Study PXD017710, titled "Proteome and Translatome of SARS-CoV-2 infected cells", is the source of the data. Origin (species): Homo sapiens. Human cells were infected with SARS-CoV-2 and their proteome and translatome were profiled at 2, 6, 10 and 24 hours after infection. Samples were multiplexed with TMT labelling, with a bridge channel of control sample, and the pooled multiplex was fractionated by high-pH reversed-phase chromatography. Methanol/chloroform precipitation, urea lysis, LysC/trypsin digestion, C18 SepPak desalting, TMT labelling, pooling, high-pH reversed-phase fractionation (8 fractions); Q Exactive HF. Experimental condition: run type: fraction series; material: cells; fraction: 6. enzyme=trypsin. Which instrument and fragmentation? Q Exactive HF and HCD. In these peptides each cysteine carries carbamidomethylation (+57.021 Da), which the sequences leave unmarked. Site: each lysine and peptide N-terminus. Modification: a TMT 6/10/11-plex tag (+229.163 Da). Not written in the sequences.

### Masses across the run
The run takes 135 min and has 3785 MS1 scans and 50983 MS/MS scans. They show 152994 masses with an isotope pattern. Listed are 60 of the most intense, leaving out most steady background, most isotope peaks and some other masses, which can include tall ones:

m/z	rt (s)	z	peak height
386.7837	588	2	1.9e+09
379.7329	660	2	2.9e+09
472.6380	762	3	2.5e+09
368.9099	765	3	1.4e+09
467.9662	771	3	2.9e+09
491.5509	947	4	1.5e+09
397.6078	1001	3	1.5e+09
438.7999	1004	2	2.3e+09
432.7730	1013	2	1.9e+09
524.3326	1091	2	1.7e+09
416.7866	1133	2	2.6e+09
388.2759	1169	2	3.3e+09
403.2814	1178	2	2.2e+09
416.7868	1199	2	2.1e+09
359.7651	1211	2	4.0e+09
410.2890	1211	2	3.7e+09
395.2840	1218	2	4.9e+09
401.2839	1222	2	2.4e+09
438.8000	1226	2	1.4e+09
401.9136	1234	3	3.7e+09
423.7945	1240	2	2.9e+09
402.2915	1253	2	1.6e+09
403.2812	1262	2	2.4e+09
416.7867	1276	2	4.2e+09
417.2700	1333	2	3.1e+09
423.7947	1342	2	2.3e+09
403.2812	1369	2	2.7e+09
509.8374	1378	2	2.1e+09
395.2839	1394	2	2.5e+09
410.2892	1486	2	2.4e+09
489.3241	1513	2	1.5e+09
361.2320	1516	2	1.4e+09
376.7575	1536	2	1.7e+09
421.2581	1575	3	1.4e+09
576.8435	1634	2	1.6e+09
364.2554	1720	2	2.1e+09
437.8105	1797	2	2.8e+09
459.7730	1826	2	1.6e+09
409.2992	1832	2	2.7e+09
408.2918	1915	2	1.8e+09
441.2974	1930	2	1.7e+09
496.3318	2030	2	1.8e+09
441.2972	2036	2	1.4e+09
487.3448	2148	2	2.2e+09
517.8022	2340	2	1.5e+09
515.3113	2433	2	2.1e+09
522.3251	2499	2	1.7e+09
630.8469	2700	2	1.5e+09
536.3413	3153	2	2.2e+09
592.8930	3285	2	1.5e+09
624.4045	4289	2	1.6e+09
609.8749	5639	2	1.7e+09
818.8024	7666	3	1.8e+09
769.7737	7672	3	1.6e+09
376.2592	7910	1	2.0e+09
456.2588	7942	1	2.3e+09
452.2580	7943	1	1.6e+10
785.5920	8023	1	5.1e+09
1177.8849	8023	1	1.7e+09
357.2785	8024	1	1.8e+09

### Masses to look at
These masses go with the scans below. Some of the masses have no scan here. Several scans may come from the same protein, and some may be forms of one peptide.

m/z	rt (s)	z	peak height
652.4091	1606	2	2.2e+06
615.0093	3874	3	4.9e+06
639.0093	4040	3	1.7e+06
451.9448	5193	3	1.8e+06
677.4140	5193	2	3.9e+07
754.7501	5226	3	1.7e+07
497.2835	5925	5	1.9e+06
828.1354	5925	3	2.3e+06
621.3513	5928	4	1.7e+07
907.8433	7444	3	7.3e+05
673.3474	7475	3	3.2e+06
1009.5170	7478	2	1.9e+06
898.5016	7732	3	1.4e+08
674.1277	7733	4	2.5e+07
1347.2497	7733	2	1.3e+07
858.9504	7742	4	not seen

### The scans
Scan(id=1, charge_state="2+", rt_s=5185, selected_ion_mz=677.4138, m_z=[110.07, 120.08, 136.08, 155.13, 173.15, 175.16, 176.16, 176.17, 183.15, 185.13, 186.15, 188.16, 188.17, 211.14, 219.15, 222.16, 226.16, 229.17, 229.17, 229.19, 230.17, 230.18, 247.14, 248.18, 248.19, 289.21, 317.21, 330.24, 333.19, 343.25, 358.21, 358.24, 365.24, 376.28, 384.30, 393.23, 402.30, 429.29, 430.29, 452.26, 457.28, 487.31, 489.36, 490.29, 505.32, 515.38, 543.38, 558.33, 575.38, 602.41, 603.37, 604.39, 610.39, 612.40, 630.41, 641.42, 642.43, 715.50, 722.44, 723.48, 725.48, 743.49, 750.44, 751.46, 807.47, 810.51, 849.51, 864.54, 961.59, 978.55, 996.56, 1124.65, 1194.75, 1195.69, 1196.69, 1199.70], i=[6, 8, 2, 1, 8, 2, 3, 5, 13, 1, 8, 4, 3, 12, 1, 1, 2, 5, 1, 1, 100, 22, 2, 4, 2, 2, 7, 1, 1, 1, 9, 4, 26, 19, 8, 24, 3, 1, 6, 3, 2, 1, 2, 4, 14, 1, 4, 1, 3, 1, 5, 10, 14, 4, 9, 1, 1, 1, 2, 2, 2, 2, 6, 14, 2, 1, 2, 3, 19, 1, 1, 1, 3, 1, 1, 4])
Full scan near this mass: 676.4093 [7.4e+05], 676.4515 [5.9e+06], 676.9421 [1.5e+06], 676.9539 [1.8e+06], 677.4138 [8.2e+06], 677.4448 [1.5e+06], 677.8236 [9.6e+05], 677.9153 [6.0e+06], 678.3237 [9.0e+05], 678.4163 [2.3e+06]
Best candidate: YPIFVEK, probability 0.99
Peak labels: Imm-F at 120.08; Imm-Y at 136.08; intact tag at 230.17; int PIF at 358.21; a1 at 365.24; y1 at 376.28; b1 at 393.23; int PIFV at 457.28; y2-H2O at 487.31; b2 at 490.29; y2 at 505.32; a3 at 575.38; b3 at 603.37; y3 at 604.39; a4 at 722.44; b4 at 750.44; y4 at 751.46; b5 at 849.51; y5 at 864.54; y6 at 961.59; b6 at 978.55

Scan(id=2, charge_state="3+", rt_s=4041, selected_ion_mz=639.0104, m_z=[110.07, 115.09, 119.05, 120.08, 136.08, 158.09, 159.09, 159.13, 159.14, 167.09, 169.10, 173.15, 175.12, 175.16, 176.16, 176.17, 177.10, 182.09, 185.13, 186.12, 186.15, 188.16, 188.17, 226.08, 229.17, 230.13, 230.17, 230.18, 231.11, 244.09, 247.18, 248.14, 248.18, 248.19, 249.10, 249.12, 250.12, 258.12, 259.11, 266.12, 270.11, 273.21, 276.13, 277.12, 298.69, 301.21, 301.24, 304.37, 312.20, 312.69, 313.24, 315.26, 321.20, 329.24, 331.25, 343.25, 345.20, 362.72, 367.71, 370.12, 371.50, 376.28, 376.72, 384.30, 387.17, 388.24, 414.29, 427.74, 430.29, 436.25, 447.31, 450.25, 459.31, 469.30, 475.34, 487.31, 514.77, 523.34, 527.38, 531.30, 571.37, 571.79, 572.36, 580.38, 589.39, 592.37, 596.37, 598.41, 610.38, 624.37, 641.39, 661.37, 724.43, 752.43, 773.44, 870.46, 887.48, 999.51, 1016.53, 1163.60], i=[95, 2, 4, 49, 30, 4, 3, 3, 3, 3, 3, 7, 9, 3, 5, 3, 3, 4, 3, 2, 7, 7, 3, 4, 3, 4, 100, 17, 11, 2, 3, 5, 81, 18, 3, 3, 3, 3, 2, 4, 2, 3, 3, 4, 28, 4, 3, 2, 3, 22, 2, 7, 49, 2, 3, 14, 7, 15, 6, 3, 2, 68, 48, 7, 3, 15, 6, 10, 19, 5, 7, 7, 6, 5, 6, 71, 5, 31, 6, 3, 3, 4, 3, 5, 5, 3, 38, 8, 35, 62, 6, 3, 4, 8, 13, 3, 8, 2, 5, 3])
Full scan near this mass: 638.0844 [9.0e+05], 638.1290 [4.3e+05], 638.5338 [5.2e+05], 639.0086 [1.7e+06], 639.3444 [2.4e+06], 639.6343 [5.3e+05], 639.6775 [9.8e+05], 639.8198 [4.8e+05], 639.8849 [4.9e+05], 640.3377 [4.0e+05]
Best candidate: LSGHQFENYSFK, probability 0.99
Peak labels: Imm-H at 110.07; Imm-F at 120.08; Imm-Y at 136.08; int EN-H2O at 226.08; intact tag at 230.17; int EN at 244.09; int QF-CO at 248.14; int FE-CO at 249.12; int FE-H2O at 259.11; int HQ at 266.12; int QF at 276.13; int FE at 277.12; b4^2 at 312.69; a1 at 315.26; b1 at 343.25; b5-H2O^2 at 367.71; y1 at 376.28; b5^2 at 376.72; b2 at 430.29; b6^2 at 450.25; a3 at 459.31; b3-H2O at 469.30; b3 at 487.31; b7^2 at 514.77; y2 at 523.34; b8^2 at 571.79; y3-H2O at 592.37; a4 at 596.37; y3 at 610.38; b4 at 624.37; a5 at 724.43; b5 at 752.43; y4 at 773.44; y5-NH3 at 870.46; y5 at 887.48; y6-NH3 at 999.51; y6 at 1016.53; y7 at 1163.60

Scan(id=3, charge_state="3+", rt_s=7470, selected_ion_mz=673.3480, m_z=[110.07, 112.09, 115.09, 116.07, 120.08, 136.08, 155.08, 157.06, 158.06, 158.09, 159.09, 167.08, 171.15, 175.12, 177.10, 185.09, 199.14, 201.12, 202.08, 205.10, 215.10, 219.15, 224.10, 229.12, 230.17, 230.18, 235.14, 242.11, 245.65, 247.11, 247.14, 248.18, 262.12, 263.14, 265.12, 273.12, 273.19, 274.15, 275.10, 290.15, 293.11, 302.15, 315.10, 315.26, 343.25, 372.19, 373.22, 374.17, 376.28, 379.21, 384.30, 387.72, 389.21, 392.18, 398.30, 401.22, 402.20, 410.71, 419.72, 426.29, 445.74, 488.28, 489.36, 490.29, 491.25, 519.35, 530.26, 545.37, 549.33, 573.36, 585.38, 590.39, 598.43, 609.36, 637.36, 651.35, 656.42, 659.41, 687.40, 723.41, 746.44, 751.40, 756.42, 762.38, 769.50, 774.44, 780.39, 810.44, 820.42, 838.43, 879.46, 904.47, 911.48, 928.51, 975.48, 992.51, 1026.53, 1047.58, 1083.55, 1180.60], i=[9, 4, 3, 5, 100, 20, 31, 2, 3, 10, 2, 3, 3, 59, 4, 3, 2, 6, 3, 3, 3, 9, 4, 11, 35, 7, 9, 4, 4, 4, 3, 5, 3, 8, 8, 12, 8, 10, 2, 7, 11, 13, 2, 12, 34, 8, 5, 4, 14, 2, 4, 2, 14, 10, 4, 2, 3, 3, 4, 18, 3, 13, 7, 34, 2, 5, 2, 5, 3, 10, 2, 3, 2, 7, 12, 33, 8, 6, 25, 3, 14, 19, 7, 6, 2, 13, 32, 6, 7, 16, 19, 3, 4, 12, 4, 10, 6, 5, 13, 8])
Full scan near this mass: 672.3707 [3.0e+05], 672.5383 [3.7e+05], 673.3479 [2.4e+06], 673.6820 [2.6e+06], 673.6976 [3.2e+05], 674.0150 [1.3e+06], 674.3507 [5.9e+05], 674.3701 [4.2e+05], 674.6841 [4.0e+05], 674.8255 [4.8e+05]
Best candidate: LM[Oxidation]FNSPGFVEYVVDR, probability 0.99
Peak labels: Imm-R-NH3 at 112.09; Imm-F at 120.08; Imm-Y at 136.08; int PG at 155.08; y1-NH3 at 158.09; int SP-H2O at 167.08; int VV-CO at 171.15; y1 at 175.12; int GF-CO at 177.10; int SP at 185.09; int VV at 199.14; int VE-CO at 201.12; int NS at 202.08; int GF at 205.10; int VD at 215.10; int FV-CO at 219.15; int SPG-H2O at 224.10; int VE at 229.12; intact tag at 230.17; int YV-CO at 235.14; int SPG at 242.11; int FV at 247.14; int FN at 262.12; int YV at 263.14; int EY-CO at 265.12; y2-NH3 at 273.12; int EY-H2O at 275.10; y2 at 290.15; int EY at 293.11; int PGF at 302.15; a1 at 315.26; b1 at 343.25; y3-NH3 at 372.19; int VEY-H2O at 374.17; y3 at 389.21; int VEY at 392.18; int PGFV at 401.22; b2-CH4SO at 426.29; y4 at 488.28; b2 at 490.29; int VEYV at 491.25; int PGFVE at 530.26; b3-CH4SO at 573.36; a3 at 609.36; b3 at 637.36; y5 at 651.35; b4-CH4SO at 687.40; a4 at 723.41; b4 at 751.40; y6-H2O at 762.38; b5-CH4SO at 774.44; y6 at 780.39; a5 at 810.44; b5-H2O at 820.42; b5 at 838.43; y7 at 879.46; b7-CH4SO at 928.51; b7-NH3 at 975.48; b7 at 992.51; y8 at 1026.53; y9 at 1083.55; y10 at 1180.60

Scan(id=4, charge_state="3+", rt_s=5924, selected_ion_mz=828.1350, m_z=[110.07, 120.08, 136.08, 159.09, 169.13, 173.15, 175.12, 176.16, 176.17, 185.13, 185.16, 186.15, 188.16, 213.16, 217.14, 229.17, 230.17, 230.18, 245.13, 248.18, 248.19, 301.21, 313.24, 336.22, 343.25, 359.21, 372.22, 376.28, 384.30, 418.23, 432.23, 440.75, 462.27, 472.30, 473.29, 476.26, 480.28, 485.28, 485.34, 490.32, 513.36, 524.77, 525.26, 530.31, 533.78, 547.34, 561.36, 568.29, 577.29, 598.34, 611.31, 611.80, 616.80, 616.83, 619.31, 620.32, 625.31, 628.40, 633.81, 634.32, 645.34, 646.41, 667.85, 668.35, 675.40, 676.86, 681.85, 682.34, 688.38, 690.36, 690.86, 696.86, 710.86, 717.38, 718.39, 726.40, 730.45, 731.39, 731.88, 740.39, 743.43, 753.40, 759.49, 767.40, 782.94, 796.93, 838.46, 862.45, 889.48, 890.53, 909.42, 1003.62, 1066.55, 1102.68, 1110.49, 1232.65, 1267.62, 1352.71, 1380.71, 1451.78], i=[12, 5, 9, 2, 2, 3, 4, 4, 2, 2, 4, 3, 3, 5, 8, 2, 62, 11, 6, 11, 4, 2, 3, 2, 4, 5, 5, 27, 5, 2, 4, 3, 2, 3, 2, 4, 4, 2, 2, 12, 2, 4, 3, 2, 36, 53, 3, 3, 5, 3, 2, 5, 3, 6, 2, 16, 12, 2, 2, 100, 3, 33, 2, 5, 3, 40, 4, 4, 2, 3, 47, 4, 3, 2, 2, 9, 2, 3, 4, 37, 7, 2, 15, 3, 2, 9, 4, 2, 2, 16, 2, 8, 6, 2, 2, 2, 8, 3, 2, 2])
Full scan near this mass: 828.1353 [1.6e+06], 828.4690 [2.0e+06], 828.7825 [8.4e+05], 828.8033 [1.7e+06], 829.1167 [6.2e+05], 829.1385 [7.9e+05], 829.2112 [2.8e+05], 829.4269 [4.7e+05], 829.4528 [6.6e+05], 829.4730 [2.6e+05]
Best candidate: ELRDHADSNIVIMLVGNK, probability 0.99
Peak labels: Imm-H at 110.07; int IV-CO at 185.16; int IV at 213.16; int IM-CO at 217.14; intact tag at 230.17; int IM at 245.13; b1 at 359.21; b4^2 at 372.22; y1 at 376.28; b5-NH3^2 at 432.23; b5^2 at 440.75; b2 at 472.30; y2-NH3 at 473.29; b6^2 at 476.26; y2 at 490.32; b7-H2O^2 at 524.77; b7-NH3^2 at 525.26; y3-NH3 at 530.31; b7^2 at 533.78; y3 at 547.34; b8-H2O^2 at 568.29; b8^2 at 577.29; b9-H2O^2 at 625.31; b3 at 628.40; b9^2 at 634.32; y4 at 646.41; b10-H2O^2 at 681.85; b10-NH3^2 at 682.34; b10^2 at 690.86; b4-NH3 at 726.40; b11-H2O^2 at 731.39; b11-NH3^2 at 731.88; b11^2 at 740.39; b4 at 743.43; y5 at 759.49; b12^2 at 796.93; b13^2 at 862.45; y6 at 890.53; y7 at 1003.62; b7 at 1066.55; y8 at 1102.68; b9 at 1267.62; a10 at 1352.71; b10 at 1380.71

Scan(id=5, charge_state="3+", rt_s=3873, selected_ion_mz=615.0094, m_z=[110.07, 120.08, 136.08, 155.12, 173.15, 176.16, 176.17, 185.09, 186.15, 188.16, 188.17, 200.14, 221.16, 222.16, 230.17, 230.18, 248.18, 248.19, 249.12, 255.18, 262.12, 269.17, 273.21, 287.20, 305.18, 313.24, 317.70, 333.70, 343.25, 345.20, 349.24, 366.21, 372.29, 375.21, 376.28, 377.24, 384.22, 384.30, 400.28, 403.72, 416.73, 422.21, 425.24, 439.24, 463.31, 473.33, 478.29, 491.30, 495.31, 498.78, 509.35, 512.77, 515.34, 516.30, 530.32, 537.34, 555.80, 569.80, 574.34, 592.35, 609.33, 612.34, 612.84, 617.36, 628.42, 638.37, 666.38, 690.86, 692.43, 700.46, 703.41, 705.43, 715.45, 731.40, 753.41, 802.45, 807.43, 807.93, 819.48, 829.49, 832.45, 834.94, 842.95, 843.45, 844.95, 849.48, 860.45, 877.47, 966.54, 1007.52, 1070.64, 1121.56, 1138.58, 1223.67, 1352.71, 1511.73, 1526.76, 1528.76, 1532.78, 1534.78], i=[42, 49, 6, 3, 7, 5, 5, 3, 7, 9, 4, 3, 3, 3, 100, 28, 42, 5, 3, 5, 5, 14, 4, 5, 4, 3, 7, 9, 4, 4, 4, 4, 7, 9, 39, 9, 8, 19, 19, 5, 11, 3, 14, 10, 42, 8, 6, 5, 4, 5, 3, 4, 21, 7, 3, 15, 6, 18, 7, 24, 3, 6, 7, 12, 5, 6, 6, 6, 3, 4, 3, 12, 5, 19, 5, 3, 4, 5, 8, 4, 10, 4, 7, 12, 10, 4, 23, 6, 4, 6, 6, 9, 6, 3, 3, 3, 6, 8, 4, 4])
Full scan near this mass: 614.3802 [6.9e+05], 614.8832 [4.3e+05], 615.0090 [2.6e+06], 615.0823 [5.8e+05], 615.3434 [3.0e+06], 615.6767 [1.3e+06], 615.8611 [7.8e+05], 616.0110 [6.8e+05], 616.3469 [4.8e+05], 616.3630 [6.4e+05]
Best candidate: FTRNEFNLESK, probability 0.99
Peak labels: Imm-F at 120.08; intact tag at 230.17; b3^2 at 317.70; a1 at 349.24; b4-NH3^2 at 366.21; y1 at 376.28; b1 at 377.24; b5^2 at 439.24; y2 at 463.31; b2 at 478.29; b6^2 at 512.77; b7^2 at 569.80; y3-H2O at 574.34; y3 at 592.35; precursor-NH3^3 at 609.33; b3-NH3 at 617.36; b9^2 at 690.86; y4 at 705.43; b4-NH3 at 731.40; y5-NH3 at 802.45; y5 at 819.48; a5 at 849.48; b5-NH3 at 860.45; b5 at 877.47; y6 at 966.54; b6-NH3 at 1007.52; b7-NH3 at 1121.56; b7 at 1138.58

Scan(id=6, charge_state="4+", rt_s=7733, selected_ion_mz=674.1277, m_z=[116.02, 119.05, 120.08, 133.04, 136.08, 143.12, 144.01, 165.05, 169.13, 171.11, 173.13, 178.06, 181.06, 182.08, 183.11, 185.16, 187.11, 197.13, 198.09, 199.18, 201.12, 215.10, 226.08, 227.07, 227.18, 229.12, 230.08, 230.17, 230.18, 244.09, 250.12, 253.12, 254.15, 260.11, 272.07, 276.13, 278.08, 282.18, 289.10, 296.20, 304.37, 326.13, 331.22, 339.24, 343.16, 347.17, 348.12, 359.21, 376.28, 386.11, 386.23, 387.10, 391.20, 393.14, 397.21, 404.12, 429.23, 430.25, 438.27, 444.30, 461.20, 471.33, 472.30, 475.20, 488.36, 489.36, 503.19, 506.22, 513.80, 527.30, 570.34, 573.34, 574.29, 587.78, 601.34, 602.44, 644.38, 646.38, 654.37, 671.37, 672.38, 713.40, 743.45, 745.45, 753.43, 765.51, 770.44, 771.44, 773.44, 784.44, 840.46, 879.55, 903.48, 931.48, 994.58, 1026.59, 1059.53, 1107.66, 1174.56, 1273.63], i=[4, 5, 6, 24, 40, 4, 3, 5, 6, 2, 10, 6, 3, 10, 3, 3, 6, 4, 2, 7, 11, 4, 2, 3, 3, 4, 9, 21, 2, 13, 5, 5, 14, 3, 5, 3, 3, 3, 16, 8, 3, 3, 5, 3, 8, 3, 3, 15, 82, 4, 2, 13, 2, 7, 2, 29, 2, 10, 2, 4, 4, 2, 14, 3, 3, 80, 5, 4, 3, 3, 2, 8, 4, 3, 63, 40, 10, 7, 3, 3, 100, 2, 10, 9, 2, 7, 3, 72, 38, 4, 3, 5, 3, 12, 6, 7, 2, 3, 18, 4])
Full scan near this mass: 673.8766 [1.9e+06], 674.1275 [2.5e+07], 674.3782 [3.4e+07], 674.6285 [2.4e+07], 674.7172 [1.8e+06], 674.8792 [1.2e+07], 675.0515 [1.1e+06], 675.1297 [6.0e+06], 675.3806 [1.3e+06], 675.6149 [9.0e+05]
Best candidate: ELEAVCQDVLSLLDNYLIK, probability 0.99
Peak labels: Imm-C(cam) at 133.04; Imm-Y at 136.08; int AV-CO at 143.12; int AV at 171.11; int LS-CO at 173.13; int LS-H2O at 183.11; int DV-CO at 187.11; int LL-CO at 199.18; int LS at 201.12; int DV at 215.10; int LL at 227.18; int LD at 229.12; int DN at 230.08; intact tag at 230.17; int QD at 244.09; int VC at 260.11; int CQ at 289.10; a1 at 331.22; int QDV at 343.16; b1 at 359.21; y1 at 376.28; int NYL at 391.20; int DNY at 393.14; int CQD at 404.12; int SLLD at 429.23; a2 at 444.30; b2 at 472.30; y2 at 489.36; int VCQD at 503.19; int LDNY at 506.22; a3 at 573.34; b3 at 601.34; y3 at 602.44; a4 at 644.38; b4-H2O at 654.37; b4 at 672.38; a5 at 743.45; b5-H2O at 753.43; y4 at 765.51; b5 at 771.44; y5 at 879.55; a6 at 903.48; b6 at 931.48; y6 at 994.58; b7 at 1059.53; y7 at 1107.66; b8 at 1174.56; b9 at 1273.63

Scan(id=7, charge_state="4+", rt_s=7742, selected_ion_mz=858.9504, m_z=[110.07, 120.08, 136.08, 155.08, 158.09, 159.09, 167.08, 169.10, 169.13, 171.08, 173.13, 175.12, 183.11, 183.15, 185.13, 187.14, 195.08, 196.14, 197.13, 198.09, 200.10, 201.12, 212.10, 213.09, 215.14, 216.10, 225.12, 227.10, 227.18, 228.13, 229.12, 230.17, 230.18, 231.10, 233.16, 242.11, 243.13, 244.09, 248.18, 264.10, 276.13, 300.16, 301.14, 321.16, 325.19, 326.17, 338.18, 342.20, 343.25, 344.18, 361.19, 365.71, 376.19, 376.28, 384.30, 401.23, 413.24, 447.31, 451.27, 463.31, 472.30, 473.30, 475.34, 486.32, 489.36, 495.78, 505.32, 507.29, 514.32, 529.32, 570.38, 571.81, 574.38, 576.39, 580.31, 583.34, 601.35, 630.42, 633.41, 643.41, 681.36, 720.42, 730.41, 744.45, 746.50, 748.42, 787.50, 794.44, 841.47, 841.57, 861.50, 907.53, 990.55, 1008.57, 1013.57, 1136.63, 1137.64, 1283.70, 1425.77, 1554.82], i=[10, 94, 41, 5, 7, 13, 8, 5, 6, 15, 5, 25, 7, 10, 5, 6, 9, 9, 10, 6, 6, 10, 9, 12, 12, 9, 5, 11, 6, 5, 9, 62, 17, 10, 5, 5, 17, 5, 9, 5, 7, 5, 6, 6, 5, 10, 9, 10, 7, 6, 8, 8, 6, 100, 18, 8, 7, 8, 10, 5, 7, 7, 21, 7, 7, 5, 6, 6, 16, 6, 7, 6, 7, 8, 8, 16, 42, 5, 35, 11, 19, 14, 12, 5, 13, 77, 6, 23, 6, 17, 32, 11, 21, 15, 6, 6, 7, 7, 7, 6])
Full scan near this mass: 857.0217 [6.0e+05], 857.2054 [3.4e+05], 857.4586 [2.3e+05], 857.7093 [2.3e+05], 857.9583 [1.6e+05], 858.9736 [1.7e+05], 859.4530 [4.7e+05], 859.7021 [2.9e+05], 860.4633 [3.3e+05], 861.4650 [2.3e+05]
Best candidate: NGLSFIETSALDSTNVEAAFQTILTEIYR, probability 0.99
Peak labels: Imm-F at 120.08; Imm-Y at 136.08; y1-NH3 at 158.09; int LS-CO at 173.13; y1 at 175.12; int LS-H2O at 183.11; int AL at 185.13; int TI-CO at 187.14; int TI-H2O at 197.13; int TN-H2O at 198.09; int LS at 201.12; int ET-H2O at 213.09; int TI at 215.14; int TN at 216.10; int IE-H2O at 225.12; int IL at 227.18; int LD at 229.12; intact tag at 230.17; int ET at 231.10; int IE at 243.13; int FQ at 276.13; int ALD at 300.16; y2-NH3 at 321.16; int IET-H2O at 326.17; y2 at 338.18; int IET at 344.18; b2 at 401.23; y3 at 451.27; a3 at 486.32; b3 at 514.32; y4 at 580.31; b4-H2O at 583.34; b4 at 601.35; y5 at 681.36; a5 at 720.42; b5-H2O at 730.41; b5 at 748.42; y6 at 794.44; b6 at 861.50; y7 at 907.53; b7 at 990.55; y8 at 1008.57; y9 at 1136.63; y9+i at 1137.64; y10 at 1283.70; y12 at 1425.77; y13 at 1554.82

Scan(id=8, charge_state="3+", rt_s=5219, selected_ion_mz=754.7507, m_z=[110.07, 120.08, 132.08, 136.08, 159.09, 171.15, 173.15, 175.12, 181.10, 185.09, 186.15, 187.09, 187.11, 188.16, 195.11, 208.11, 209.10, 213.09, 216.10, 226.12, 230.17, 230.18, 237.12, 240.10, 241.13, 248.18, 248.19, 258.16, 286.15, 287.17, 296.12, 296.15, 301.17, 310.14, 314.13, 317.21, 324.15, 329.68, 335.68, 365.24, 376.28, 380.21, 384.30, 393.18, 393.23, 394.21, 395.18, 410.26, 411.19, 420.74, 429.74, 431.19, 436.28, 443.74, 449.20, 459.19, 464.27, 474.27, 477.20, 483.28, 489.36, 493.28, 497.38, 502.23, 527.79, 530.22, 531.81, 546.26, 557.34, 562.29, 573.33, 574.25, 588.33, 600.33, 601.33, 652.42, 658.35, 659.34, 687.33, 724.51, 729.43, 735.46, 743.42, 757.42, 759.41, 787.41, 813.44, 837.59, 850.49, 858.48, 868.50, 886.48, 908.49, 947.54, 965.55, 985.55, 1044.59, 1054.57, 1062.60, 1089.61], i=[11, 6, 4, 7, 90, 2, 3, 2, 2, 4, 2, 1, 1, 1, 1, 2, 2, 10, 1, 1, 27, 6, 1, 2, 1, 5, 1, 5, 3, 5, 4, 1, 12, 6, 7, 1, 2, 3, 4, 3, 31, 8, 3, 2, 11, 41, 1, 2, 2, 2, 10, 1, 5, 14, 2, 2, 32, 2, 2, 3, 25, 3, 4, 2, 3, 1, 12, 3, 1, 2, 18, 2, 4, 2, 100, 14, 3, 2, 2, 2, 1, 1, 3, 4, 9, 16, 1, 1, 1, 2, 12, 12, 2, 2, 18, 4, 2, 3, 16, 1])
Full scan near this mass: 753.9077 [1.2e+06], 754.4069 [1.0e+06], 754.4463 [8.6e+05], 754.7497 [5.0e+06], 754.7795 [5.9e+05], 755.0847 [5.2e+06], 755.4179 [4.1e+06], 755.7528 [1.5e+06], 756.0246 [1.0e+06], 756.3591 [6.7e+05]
Best candidate: YAHWVVSQPPDTYLK, probability 0.99
Peak labels: Imm-H at 110.07; Imm-Y at 136.08; Imm-W at 159.09; int PD-CO at 185.09; int VS at 187.11; int PP at 195.11; int AH at 209.10; int PD at 213.09; int SQ at 216.10; int QP at 226.12; intact tag at 230.17; int WV-CO at 258.16; int WV at 286.15; int PDT-H2O at 296.12; int HW-CO at 296.15; b3^2 at 301.17; int PPD at 310.14; int PDT at 314.13; int HW at 324.15; a1 at 365.24; y1 at 376.28; b1 at 393.23; b4^2 at 394.21; int AHW at 395.18; int PPDT at 411.19; a2 at 436.28; b5^2 at 443.74; b2 at 464.27; y6-H2O^2 at 474.27; int PDTY at 477.20; y6^2 at 483.28; y2 at 489.36; b6^2 at 493.28; b7-H2O^2 at 527.79; y7^2 at 531.81; a3 at 573.33; int PPDTY at 574.25; y13^3 at 600.33; b3 at 601.33; y3 at 652.42; int PPDTYL at 687.33; y4-H2O at 735.46; a4 at 759.41; b4 at 787.41; y5-H2O at 850.49; a5 at 858.48; y5 at 868.50; b5 at 886.48; y6-H2O at 947.54; y6 at 965.55; b6 at 985.55; y7-H2O at 1044.59; b7-H2O at 1054.57; y7 at 1062.60

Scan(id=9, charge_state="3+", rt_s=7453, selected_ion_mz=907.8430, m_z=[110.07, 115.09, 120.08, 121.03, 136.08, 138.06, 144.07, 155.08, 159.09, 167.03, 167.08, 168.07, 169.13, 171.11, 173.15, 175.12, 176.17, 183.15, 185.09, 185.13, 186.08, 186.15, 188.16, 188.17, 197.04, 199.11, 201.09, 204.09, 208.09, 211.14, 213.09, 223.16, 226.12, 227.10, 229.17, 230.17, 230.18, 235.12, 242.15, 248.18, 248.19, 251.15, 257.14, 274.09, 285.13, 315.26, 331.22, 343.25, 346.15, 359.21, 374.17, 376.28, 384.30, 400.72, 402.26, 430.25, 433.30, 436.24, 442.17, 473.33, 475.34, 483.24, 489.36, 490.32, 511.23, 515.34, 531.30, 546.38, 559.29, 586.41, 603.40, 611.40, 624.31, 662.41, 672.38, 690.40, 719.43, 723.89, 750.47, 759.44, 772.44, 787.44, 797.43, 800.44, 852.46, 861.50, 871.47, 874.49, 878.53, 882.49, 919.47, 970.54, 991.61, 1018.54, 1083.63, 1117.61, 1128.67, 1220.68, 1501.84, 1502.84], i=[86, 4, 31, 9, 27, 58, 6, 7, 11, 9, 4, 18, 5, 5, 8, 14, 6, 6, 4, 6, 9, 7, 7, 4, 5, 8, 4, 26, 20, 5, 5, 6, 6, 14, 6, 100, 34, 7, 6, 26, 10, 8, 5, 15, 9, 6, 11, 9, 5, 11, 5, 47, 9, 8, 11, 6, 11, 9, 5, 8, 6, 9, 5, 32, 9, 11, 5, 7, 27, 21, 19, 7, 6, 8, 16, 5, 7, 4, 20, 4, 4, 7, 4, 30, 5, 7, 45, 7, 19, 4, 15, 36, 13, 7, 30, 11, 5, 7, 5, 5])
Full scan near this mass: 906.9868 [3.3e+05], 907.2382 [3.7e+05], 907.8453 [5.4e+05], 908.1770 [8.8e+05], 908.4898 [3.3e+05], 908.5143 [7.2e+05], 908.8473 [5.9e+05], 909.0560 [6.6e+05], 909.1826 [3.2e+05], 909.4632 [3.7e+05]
Best candidate: EAELQAVLHPEFHIQFLGGK, probability 0.99
Peak labels: Imm-H at 110.07; Imm-F at 120.08; int AV at 171.11; int PE-CO at 199.11; int AE at 201.09; int LH-CO at 223.16; int PE at 227.10; intact tag at 230.17; int HP at 235.12; int LQ at 242.15; int LH at 251.15; int FH-CO at 257.14; int FH at 285.13; a1 at 331.22; b1 at 359.21; int PEF at 374.17; y1 at 376.28; a2 at 402.26; b2 at 430.25; y2 at 433.30; y3 at 490.32; int HPEF at 511.23; a3 at 531.30; b3 at 559.29; y4 at 603.40; int PEFHI at 624.31; b4 at 672.38; b11^2 at 723.89; y5 at 750.47; a5 at 772.44; b12^2 at 797.43; b5 at 800.44; y6-NH3 at 861.50; b6 at 871.47; y6 at 878.53; b7 at 970.54; y7 at 991.61; b8 at 1083.63; y8 at 1128.67; b9 at 1220.68; y11 at 1501.84; y11+i at 1502.84

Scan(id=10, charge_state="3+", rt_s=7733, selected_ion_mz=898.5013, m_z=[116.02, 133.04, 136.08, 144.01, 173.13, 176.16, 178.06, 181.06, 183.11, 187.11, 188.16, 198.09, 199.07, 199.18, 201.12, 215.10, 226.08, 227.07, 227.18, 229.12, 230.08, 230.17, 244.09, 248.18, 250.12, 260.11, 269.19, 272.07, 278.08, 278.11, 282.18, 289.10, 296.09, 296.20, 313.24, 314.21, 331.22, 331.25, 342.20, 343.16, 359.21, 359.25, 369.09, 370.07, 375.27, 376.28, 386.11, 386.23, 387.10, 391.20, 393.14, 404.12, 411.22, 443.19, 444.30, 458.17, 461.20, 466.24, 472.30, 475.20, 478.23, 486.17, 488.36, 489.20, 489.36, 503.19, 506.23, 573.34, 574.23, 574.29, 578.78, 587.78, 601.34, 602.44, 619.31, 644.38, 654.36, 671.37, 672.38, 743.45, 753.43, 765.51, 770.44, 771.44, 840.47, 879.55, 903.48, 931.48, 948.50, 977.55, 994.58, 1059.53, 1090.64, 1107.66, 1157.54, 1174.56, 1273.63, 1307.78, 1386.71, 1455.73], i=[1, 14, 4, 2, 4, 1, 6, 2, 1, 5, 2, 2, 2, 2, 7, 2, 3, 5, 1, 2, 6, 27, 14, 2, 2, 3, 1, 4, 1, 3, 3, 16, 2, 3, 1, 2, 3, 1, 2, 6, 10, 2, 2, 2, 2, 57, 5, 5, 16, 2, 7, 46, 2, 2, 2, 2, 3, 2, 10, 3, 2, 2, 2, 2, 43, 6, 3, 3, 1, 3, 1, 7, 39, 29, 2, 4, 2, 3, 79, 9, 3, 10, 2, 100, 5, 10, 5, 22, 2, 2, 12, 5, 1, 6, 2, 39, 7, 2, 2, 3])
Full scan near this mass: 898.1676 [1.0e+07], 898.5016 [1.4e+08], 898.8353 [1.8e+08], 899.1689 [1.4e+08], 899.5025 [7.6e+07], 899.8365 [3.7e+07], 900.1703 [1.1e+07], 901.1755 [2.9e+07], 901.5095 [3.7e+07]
Same neutral mass as scan 6, in a different charge state and at about the same time. The peaks in common include scan 6's b9, y1, y2, y3, y4, y5, y6 and y7.
Best candidate: ELEAVCQDVLSLLDNYLIK, probability 0.99
Peak labels: Imm-C(cam) at 133.04; Imm-Y at 136.08; int LS-CO at 173.13; int LS-H2O at 183.11; int DV-CO at 187.11; int LL-CO at 199.18; int LS at 201.12; int DV at 215.10; int LL at 227.18; int LD at 229.12; int DN at 230.08; intact tag at 230.17; int QD at 244.09; int NY-CO at 250.12; int VC at 260.11; int NY at 278.11; int CQ at 289.10; int LSL-H2O at 296.20; int LSL at 314.21; a1 at 331.22; int LLD at 342.20; int QDV at 343.16; b1 at 359.21; y1-NH3 at 359.25; y1 at 376.28; int NYL at 391.20; int DNY at 393.14; int CQD at 404.12; a2 at 444.30; b2 at 472.30; y2 at 489.36; int VCQD at 503.19; int LDNY at 506.23; a3 at 573.34; b3 at 601.34; y3 at 602.44; a4 at 644.38; b4-H2O at 654.36; b4 at 672.38; a5 at 743.45; b5-H2O at 753.43; y4 at 765.51; b5 at 771.44; y5 at 879.55; a6 at 903.48; b6 at 931.48; y6-NH3 at 977.55; y6 at 994.58; b7 at 1059.53; y7-NH3 at 1090.64; y7 at 1107.66; b8-NH3 at 1157.54; b8 at 1174.56; b9 at 1273.63; y9 at 1307.78; b10 at 1386.71; b11-H2O at 1455.73

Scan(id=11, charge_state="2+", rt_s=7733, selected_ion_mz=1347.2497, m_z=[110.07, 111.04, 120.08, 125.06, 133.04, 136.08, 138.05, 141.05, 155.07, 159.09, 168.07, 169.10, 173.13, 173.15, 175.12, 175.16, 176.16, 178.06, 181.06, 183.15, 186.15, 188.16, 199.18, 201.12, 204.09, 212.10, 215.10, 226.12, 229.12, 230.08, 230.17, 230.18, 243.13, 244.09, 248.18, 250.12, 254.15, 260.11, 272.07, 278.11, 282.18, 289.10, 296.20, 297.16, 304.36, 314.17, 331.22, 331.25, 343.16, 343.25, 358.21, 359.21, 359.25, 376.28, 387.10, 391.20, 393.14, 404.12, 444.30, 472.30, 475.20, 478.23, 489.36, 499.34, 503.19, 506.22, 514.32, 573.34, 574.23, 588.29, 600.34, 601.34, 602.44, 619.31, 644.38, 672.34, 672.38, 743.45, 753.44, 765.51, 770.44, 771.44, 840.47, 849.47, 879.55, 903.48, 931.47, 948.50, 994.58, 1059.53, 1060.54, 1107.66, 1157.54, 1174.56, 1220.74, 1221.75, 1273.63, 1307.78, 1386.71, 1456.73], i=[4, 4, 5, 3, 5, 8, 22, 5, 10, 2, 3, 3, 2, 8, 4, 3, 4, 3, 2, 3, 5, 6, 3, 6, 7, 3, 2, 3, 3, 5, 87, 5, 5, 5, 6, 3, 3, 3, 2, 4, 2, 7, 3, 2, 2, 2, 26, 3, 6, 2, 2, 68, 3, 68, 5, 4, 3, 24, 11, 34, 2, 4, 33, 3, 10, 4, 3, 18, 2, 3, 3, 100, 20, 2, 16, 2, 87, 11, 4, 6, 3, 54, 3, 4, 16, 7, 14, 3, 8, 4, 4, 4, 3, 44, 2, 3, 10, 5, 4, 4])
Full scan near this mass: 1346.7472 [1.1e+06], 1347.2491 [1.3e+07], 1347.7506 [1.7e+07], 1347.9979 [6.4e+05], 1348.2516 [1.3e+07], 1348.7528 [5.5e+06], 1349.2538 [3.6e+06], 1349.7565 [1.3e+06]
Same neutral mass as scan 10, at another charge and at about the same time. The peaks in common include scan 10's y1, y2, y3, y4, y5, y6, y7 and y9.
Best candidate: ELEAVCQDVLSLLDNYLIK, probability 0.99
Peak labels: Imm-C(cam) at 133.04; Imm-Y at 136.08; int LS-CO at 173.13; int LS at 201.12; int DV at 215.10; int LD at 229.12; int DN at 230.08; intact tag at 230.17; int LE at 243.13; int QD at 244.09; int NY-CO at 250.12; int VC at 260.11; int NY at 278.11; int CQ at 289.10; int LEA at 314.17; a1 at 331.22; int QDV at 343.16; b1 at 359.21; y1-NH3 at 359.25; y1 at 376.28; int NYL at 391.20; int DNY at 393.14; int CQD at 404.12; a2 at 444.30; b2 at 472.30; y2 at 489.36; int VCQD at 503.19; int LDNY at 506.22; a3 at 573.34; b3 at 601.34; y3 at 602.44; a4 at 644.38; b4 at 672.38; a5 at 743.45; b5-H2O at 753.44; y4 at 765.51; b5 at 771.44; y5 at 879.55; a6 at 903.48; b6 at 931.47; y6 at 994.58; b7 at 1059.53; b7+i at 1060.54; y7 at 1107.66; b8-NH3 at 1157.54; b8 at 1174.56; y8 at 1220.74; y8+i at 1221.75; b9 at 1273.63; y9 at 1307.78; b10 at 1386.71

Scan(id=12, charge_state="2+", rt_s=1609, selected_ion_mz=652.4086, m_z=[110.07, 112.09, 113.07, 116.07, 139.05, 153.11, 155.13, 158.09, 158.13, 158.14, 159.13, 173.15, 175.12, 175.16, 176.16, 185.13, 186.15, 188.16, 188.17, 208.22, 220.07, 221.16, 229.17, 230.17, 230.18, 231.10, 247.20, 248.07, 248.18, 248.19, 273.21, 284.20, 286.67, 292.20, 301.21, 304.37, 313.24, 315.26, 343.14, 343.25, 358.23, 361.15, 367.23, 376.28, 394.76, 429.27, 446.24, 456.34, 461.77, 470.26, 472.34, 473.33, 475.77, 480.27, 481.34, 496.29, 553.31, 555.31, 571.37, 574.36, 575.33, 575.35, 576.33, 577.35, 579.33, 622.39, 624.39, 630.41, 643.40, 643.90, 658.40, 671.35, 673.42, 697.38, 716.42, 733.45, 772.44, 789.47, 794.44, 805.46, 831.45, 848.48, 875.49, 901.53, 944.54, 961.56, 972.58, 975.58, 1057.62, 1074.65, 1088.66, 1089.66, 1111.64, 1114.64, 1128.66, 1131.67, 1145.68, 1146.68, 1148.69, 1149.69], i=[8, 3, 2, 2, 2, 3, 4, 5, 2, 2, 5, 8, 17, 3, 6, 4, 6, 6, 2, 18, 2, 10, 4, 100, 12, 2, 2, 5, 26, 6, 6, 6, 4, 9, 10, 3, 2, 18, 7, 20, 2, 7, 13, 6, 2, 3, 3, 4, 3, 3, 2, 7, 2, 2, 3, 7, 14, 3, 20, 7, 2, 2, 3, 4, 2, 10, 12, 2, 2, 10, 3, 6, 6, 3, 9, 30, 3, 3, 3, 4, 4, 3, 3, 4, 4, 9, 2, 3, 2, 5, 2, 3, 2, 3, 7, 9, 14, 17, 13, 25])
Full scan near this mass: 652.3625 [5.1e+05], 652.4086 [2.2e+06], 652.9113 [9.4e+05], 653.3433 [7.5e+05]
Best candidate: ILDSNKR, probability 0.99
Peak labels: Imm-R-NH3 at 112.09; y1-NH3 at 158.09; y1 at 175.12; intact tag at 230.17; a1 at 315.26; b1 at 343.25; y4^2 at 367.23; b2 at 456.34; b3 at 571.37; precursor-H2O^2 at 643.40; precursor-NH3^2 at 643.90; b4 at 658.40; y4-NH3 at 716.42; y4 at 733.45; b5 at 772.44; y5-NH3 at 831.45; y5 at 848.48; y6-NH3 at 944.54; y6 at 961.56

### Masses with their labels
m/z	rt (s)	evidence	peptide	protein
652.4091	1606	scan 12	ILDSNKR	TNPO1
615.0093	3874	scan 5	FTRNEFNLESK	RAB11A (or a close relative)
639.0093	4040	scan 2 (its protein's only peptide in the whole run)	LSGHQFENYSFK	IGF2BP2 (rests on one peptide)
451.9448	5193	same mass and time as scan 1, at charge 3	YPIFVEK	PSMD5
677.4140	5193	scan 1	YPIFVEK	PSMD5
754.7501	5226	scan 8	YAHWVVSQPPDTYLK	TNPO1
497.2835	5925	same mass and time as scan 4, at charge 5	ELRDHADSNIVIMLVGNK	RAB11A (or a close relative)
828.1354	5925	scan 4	ELRDHADSNIVIMLVGNK	RAB11A (or a close relative)
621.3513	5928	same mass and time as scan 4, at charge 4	ELRDHADSNIVIMLVGNK	RAB11A (or a close relative)
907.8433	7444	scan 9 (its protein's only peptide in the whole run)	EAELQAVLHPEFHIQFLGGK	TBRG4 (rests on one peptide)
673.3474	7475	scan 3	LM[Oxidation]FNSPGFVEYVVDR	PSMD5
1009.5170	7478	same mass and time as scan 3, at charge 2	LM[Oxidation]FNSPGFVEYVVDR	PSMD5
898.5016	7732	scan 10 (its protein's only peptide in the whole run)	ELEAVCQDVLSLLDNYLIK	YWHAG (rests on one peptide)
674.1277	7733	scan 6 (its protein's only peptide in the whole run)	ELEAVCQDVLSLLDNYLIK	YWHAG (rests on one peptide)
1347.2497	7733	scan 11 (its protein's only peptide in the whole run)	ELEAVCQDVLSLLDNYLIK	YWHAG (rests on one peptide)
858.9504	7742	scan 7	NGLSFIETSALDSTNVEAAFQTILTEIYR	RAB11A

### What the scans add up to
- Scans 1 and 3: 2 peptides of 26S proteasome non-ATPase regulatory subunit 5 (PSMD5, Q16401). These scans cover residues 293-299 and 430-444 of its 504 residues.
- Scans 4, 5 and 7: 3 peptides of Ras-related protein Rab-11A (RAB11A, P62491). These scans cover residues 31-41, 108-125 and 146-174 of its 216 residues. 2 of the peptides could also come from a close relative.
- Scans 8 and 12: 2 peptides of Transportin-1 (TNPO1, Q92973). These scans cover residues 473-487 and 497-503 of its 898 residues.